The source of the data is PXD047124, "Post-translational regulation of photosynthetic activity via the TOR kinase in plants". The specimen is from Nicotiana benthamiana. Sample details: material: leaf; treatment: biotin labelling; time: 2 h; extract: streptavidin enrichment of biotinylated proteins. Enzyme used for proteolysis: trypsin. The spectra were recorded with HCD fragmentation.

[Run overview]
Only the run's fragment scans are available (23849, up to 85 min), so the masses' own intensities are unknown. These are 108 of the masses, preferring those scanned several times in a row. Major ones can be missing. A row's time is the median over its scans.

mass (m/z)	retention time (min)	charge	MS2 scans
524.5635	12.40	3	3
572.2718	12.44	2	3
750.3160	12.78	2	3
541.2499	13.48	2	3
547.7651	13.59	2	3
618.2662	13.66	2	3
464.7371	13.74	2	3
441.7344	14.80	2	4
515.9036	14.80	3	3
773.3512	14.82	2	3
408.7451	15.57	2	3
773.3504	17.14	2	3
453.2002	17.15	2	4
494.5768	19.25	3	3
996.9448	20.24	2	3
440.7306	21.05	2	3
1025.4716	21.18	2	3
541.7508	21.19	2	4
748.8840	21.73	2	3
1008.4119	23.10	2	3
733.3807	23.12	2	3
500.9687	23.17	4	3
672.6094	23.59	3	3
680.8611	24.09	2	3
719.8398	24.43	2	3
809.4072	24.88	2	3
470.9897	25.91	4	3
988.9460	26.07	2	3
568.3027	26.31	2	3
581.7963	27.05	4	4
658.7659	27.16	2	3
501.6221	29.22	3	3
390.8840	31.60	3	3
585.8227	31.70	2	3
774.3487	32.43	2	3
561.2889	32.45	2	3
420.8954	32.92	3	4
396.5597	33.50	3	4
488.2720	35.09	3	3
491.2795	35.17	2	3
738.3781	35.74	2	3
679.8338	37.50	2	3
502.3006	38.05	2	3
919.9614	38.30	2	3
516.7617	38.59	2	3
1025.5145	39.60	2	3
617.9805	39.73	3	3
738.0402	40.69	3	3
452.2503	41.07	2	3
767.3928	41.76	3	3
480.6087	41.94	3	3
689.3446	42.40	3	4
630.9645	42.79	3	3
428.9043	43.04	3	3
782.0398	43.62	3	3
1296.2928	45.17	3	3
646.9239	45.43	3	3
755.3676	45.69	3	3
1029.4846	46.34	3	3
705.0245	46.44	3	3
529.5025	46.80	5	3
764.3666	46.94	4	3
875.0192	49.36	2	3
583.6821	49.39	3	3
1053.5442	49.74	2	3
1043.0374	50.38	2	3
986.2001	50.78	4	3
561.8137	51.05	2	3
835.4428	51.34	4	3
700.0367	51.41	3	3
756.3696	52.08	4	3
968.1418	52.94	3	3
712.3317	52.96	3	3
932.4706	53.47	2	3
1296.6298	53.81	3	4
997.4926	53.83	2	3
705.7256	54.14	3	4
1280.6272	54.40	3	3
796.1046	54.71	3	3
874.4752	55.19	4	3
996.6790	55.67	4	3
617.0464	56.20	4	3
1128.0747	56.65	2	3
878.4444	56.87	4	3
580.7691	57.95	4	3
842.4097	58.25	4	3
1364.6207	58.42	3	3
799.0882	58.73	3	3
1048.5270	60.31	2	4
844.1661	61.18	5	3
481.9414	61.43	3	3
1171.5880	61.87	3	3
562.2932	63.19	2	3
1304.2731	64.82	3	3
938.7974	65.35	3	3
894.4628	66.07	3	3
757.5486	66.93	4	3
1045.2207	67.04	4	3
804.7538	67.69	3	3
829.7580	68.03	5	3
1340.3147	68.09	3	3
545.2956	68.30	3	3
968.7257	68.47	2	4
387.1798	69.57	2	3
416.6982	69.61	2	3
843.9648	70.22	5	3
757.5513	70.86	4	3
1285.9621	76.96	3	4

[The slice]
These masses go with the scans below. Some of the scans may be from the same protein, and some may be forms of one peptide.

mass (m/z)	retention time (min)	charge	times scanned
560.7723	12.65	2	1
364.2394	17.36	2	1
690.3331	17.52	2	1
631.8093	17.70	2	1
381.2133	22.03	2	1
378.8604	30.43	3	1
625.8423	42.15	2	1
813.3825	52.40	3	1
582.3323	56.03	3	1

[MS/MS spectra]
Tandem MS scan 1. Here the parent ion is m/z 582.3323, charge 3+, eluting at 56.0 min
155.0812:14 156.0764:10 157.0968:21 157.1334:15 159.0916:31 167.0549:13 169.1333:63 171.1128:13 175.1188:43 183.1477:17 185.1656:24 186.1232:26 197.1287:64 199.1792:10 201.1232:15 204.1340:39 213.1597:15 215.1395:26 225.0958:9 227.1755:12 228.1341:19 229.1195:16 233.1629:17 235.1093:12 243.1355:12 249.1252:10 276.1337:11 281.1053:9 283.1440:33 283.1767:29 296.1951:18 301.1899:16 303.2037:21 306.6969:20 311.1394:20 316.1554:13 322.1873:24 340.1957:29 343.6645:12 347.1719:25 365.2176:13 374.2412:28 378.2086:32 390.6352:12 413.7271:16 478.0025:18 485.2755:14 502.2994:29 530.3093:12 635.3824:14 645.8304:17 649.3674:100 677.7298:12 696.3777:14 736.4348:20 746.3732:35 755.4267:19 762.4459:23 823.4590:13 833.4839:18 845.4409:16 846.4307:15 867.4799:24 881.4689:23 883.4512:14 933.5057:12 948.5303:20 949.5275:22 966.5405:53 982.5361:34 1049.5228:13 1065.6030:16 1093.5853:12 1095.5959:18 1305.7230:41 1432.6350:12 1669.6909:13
Best candidate: VGPGKPLFDAIFQAVGK isolated at M+1
Probability correct: 0.99
Competing matches: -
Fragment assignments:
y6: 649.3674
y12: 1305.7230
y2: 204.1340
b10: 982.5361
int PGK: 283.1767
y5: 502.2994
int GPGK: 340.1957
y4: 374.2412
y2-H2O: 186.1232
int FQA: 347.1719
y7: 762.4459
y9 iso1: 949.5275
b2: 157.0968
y3: 303.2037
y9: 948.5303
int AVG: 228.1341
y10: 1095.5959
y8: 833.4839
y5-NH3: 485.2755
y5-NH3^2+: 243.1355

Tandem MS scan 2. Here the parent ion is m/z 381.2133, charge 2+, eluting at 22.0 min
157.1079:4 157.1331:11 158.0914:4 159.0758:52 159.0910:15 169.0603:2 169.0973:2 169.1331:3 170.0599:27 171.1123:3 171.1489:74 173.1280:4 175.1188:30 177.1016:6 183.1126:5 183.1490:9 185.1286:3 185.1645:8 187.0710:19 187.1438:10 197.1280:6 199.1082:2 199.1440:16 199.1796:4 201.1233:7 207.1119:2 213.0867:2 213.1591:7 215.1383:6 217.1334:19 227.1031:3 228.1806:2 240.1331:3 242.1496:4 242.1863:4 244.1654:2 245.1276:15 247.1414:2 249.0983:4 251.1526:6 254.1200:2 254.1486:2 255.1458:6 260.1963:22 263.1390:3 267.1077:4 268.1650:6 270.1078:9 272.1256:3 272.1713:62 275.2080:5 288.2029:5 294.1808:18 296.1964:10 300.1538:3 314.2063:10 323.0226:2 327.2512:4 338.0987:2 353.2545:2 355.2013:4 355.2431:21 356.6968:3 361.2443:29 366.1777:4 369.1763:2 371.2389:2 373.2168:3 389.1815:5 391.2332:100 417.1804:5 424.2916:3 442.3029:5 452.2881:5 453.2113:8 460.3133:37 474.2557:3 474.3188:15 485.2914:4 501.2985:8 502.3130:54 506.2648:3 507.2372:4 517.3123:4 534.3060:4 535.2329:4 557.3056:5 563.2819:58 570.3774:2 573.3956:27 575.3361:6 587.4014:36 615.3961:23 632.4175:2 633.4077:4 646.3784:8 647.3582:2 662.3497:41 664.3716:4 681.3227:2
Best candidate: VVGDPFK
Probability correct: 0.98
Competing matches: -
Fragment assignments:
y3: 391.2332
a2: 171.1489
y5: 563.2819
y6: 662.3497
y2: 294.1808
b2: 199.1440
int GDP: 270.1078
y4: 506.2648
int VGD: 272.1256
int VGDP: 369.1763

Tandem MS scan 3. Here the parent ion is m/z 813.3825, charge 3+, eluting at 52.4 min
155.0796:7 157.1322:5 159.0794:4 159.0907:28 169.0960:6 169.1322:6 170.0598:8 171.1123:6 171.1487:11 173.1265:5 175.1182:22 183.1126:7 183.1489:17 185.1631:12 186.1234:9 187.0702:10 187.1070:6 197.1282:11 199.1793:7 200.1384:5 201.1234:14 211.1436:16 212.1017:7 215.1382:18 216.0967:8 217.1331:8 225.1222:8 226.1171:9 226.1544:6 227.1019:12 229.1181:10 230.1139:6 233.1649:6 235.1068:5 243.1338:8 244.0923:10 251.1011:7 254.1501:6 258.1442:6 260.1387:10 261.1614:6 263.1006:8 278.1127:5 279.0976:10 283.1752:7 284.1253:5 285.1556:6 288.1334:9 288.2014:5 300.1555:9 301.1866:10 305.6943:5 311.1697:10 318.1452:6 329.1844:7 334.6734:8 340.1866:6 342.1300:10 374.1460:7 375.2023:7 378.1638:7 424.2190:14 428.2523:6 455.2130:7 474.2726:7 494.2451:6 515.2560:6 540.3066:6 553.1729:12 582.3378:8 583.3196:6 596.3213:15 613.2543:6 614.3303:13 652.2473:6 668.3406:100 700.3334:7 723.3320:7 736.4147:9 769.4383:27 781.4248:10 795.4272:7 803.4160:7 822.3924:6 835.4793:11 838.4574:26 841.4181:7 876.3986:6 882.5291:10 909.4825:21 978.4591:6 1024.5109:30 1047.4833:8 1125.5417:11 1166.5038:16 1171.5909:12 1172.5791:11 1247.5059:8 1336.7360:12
Best candidate: AGTVWVNC[Carbamidomethyl]YDVFDAGIPFGGYK isolated at M+2
Probability correct: 0.98
Competing matches: -
Fragment assignments:
y6: 668.3406
y10: 1024.5109
imm W: 159.0907
y9: 909.4825
b10: 1166.5038
b6-H2O: 596.3213
y4: 424.2190
b6: 614.3303
int NC[Carbamidomethyl]YD: 553.1729
y7: 781.4248
int DAG: 244.0923
a4: 301.1866
b4-H2O: 311.1697
y6^2+: 334.6734
b3-H2O: 212.1017
b4: 329.1844
int YDV: 378.1638
b5: 515.2560
int GTV: 258.1442
b3: 230.1139
int GGY: 278.1127

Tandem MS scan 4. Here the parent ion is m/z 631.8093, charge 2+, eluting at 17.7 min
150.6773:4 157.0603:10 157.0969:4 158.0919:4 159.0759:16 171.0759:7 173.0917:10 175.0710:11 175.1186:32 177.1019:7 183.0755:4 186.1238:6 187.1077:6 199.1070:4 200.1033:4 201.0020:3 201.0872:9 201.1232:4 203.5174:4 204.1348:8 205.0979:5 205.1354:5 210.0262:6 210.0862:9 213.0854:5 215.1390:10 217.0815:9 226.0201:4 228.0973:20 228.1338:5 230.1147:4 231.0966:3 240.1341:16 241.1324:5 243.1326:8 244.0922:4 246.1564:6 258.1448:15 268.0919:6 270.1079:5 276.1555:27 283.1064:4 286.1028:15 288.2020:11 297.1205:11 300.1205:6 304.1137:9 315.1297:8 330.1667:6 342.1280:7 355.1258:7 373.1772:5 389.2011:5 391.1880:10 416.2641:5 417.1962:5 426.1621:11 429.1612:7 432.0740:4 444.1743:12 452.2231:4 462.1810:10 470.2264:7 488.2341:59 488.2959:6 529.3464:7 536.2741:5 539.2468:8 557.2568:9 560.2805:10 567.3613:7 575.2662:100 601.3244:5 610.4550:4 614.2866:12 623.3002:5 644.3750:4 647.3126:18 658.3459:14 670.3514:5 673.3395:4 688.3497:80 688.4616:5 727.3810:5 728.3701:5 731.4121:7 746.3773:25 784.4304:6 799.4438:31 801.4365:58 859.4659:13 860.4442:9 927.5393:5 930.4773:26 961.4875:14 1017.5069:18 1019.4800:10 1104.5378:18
Best candidate: ASSSEIISPDEK
Probability correct: 0.99
Competing matches: -
Fragment assignments:
b6: 575.2662
b7: 688.3497
y4: 488.2341
y7: 801.4365
y2: 276.1555
y8: 930.4773
b3-H2O: 228.0973
y9: 1017.5069
y10: 1104.5378
b2: 159.0759
int SSE-H2O: 286.1028
y2-H2O: 258.1448
b5-H2O: 444.1743
int SS: 175.0710
int EI-CO: 215.1390
int SS-H2O: 157.0603
b5: 462.1810
int SSE: 304.1137
b6-H2O: 557.2568
int SE: 217.0815
b4-H2O: 315.1297
int EI: 243.1326
y4-H2O: 470.2264
int SPDE: 429.1612
int PDE: 342.1280
int SPD: 300.1205
int SEI: 330.1667
int SSEI: 417.1962
int PD: 213.0854
precursor-NH3^2+: 623.3002
int IS: 201.1232

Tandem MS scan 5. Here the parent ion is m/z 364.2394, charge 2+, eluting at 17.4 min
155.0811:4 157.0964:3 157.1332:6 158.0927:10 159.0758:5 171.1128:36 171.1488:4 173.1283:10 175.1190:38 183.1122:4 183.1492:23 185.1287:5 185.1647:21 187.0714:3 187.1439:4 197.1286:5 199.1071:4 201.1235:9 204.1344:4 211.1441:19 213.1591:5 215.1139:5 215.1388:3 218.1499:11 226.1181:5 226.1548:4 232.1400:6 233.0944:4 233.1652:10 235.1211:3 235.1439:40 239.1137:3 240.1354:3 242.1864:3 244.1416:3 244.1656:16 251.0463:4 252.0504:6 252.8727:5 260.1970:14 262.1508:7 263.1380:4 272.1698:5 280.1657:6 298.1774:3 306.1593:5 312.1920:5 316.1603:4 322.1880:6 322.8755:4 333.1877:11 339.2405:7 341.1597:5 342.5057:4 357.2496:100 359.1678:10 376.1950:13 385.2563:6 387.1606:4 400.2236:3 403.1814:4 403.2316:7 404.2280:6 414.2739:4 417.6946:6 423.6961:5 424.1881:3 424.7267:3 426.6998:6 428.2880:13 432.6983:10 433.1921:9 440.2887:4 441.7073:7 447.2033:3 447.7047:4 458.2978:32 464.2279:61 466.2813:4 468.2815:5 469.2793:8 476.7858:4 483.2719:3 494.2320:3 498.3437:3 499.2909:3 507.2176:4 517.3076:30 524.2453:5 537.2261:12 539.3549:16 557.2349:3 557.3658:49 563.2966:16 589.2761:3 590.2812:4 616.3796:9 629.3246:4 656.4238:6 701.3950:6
Best candidate: AVVTPLK
Probability correct: 0.98
Competing matches: -
Fragment assignments:
y3: 357.2496
y5: 557.3658
b2: 171.1128
y4: 458.2978
y5-H2O: 539.3549
y2: 260.1970
y3-H2O: 339.2405
int VTP-H2O: 280.1657
b5: 468.2815
int TPL: 312.1920
y4-H2O: 440.2887
int VTP: 298.1774
a3: 242.1864

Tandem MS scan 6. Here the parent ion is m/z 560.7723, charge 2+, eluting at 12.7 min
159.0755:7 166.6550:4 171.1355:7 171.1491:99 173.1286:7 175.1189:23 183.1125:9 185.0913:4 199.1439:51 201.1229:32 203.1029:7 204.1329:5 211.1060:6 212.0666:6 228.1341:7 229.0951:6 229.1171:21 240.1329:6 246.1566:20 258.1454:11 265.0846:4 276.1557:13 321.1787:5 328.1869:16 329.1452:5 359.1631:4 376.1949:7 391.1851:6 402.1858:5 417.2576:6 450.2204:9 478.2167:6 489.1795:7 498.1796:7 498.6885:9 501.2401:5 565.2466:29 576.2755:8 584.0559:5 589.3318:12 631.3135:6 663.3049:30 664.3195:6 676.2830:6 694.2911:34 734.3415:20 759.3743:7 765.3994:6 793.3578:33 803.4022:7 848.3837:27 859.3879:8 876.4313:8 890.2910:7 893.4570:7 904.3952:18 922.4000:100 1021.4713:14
Best candidate: VVEVESSDEK
Probability correct: 0.99
Competing matches: -
Fragment assignments:
y8: 922.4000
a2: 171.1491
b2: 199.1439
y6: 694.2911
y7: 793.3578
int VE-CO: 201.1229
y5: 565.2466
int VE: 229.1171
y8-H2O: 904.3952
b3: 328.1869
y9: 1021.4713
y2: 276.1557
y2-H2O: 258.1454
y4: 478.2167
int VE-H2O: 211.1060
y6-H2O: 676.2830
y3: 391.1851

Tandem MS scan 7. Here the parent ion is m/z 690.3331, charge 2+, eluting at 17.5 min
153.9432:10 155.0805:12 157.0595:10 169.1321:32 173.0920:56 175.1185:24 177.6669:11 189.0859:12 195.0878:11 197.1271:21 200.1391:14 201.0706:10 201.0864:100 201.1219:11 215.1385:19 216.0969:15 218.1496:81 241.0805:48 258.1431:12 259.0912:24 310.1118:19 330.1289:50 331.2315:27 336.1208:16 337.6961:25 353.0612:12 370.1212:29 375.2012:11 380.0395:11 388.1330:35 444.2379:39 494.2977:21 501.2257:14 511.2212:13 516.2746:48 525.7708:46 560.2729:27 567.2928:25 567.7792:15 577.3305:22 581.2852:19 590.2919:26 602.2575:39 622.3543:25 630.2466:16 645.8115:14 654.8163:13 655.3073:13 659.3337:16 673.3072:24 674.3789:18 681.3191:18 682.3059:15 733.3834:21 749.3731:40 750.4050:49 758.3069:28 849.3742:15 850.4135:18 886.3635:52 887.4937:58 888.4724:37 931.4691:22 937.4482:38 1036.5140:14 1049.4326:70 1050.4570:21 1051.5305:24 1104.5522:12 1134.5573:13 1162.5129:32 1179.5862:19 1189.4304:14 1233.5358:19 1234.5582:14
Best candidate: AEEYHQQYLAK
Probability correct: 0.99
Competing matches: -
Fragment assignments:
b2: 201.0864
y2: 218.1496
b8: 1049.4326
a2: 173.0920
b7: 886.3635
b3: 330.1289
y6: 750.4050
int EE-H2O: 241.0805
y8^2+: 525.7708
y7^2+: 444.2379
a5: 602.2575
b9: 1162.5129
b6: 758.3069
y3: 331.2315
y9^2+: 590.2919
y5: 622.3543
int EE: 259.0912
y6-NH3: 733.3834
y4: 494.2977
b10: 1233.5358
y9: 1179.5862
y9-H2O^2+: 581.2852
precursor-H2O^2+: 681.3191
b5: 630.2466
y10-H2O^2+: 645.8115
y2-H2O: 200.1391
y10^2+: 654.8163
y2-NH3: 201.1219

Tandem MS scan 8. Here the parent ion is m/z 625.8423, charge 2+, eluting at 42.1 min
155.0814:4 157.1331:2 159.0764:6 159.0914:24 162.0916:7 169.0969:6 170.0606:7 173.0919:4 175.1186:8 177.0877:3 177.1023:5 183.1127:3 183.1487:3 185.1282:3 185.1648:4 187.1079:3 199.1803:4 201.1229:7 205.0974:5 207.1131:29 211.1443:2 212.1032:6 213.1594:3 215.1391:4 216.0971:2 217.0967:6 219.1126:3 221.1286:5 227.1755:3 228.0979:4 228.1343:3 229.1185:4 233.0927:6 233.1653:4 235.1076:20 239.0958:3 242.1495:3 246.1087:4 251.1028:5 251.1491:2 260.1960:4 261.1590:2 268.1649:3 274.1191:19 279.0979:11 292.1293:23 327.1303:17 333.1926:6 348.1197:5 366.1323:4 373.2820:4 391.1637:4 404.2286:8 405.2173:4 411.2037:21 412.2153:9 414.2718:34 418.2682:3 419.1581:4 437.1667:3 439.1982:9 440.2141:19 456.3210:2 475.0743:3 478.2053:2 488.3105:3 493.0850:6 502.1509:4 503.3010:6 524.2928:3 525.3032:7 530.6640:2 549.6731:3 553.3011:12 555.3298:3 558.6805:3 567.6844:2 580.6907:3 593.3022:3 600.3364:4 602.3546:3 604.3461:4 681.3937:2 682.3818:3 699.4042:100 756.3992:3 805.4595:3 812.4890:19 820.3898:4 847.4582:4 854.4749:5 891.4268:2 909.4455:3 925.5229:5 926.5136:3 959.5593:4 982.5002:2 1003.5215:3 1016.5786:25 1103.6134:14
Best candidate: FSGFIPNDLLK
Probability correct: 0.99
Competing matches: -
Fragment assignments:
y6: 699.4042
a2: 207.1131
y9: 1016.5786
b3: 292.1293
a4: 411.2037
b2: 235.1076
b3-H2O: 274.1191
int IPND: 440.2141
y7: 812.4890
int PND: 327.1303
y10: 1103.6134
int PNDLL: 553.3011
b4: 439.1982
b2-H2O: 217.0967
y2: 260.1960
y8: 959.5593
y3: 373.2820
y5: 602.3546
y4: 488.3105
y6-NH3: 682.3818
y6-H2O: 681.3937

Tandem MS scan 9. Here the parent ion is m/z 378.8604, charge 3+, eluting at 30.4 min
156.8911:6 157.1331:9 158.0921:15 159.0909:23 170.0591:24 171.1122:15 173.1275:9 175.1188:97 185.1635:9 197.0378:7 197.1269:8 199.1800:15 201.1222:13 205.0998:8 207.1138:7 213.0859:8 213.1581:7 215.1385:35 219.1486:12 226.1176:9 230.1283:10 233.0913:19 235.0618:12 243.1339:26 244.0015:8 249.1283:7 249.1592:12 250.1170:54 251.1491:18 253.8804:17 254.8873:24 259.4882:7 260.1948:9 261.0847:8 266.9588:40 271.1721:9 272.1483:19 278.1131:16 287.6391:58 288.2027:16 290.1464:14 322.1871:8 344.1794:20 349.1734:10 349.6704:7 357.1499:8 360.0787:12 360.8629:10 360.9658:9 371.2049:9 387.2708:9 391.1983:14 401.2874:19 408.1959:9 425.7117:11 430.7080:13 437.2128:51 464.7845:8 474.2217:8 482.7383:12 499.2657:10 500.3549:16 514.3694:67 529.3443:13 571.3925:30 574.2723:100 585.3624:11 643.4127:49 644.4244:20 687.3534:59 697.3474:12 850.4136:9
Best candidate: GLNYLHFDR
Probability correct: 0.99
Competing matches: -
Fragment assignments:
y4: 574.2723
y1: 175.1188
y5: 687.3534
y4^2+: 287.6391
y3: 437.2128
y5^2+: 344.1794
y1-NH3: 158.0921
b2: 171.1122
y2: 290.1464
int LNY: 391.1983
y7^2+: 482.7383
y6^2+: 425.7117
y6: 850.4136
y7-NH3^2+: 474.2217

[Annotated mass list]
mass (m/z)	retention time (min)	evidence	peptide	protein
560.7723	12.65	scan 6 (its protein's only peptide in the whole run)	VVEVESSDEK	Methyltransferase (A0A1U7VDH2) (rests on one peptide)
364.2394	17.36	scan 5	AVVTPLK	Aldehyde dehydrogenase family 2 member B4, mitochondrial isoform X1 (A0A1S4AFY8)
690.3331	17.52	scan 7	AEEYHQQYLAK	Peptide methionine sulfoxide reductase (A0A1U7XKP6)
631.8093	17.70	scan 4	ASSSEIISPDEK	Probable LRR receptor-like serine/threonine-protein kinase At4g20940 isoform X1 (A0A1U7YQU7)
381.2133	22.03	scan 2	VVGDPFK	Aldehyde dehydrogenase family 2 member B4, mitochondrial isoform X1 (A0A1S4AFY8)
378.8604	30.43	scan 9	GLNYLHFDR	Probable LRR receptor-like serine/threonine-protein kinase At4g20940 isoform X1 (A0A1U7YQU7)
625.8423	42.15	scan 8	FSGFIPNDLLK	Probable LRR receptor-like serine/threonine-protein kinase At4g20940 isoform X1 (A0A1U7YQU7)
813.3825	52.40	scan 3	AGTVWVNC[Carbamidomethyl]YDVFDAGIPFGGYK isolated at M+2	Aldehyde dehydrogenase family 2 member B4, mitochondrial isoform X1 (A0A1S4AFY8)
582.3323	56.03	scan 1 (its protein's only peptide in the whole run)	VGPGKPLFDAIFQAVGK isolated at M+1	4-alpha-glucanotransferase (A0A1U7WRU4) (rests on one peptide)

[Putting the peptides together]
- Scans 2, 3 and 5: 3 peptides of Aldehyde dehydrogenase family 2 member B4, mitochondrial isoform X1 (LOC107797234, A0A1S4AFY8, Nicotiana tabacum). These scans cover residues 365-371, 483-504 and 525-531 of its 536 residues.
- Scans 4, 8 and 9: 3 peptides of Probable LRR receptor-like serine/threonine-protein kinase At4g20940 isoform X1 (LOC104247322, A0A1U7YQU7, Nicotiana sylvestris). These scans cover residues 327-337, 707-718 and 892-900 of its 1061 residues.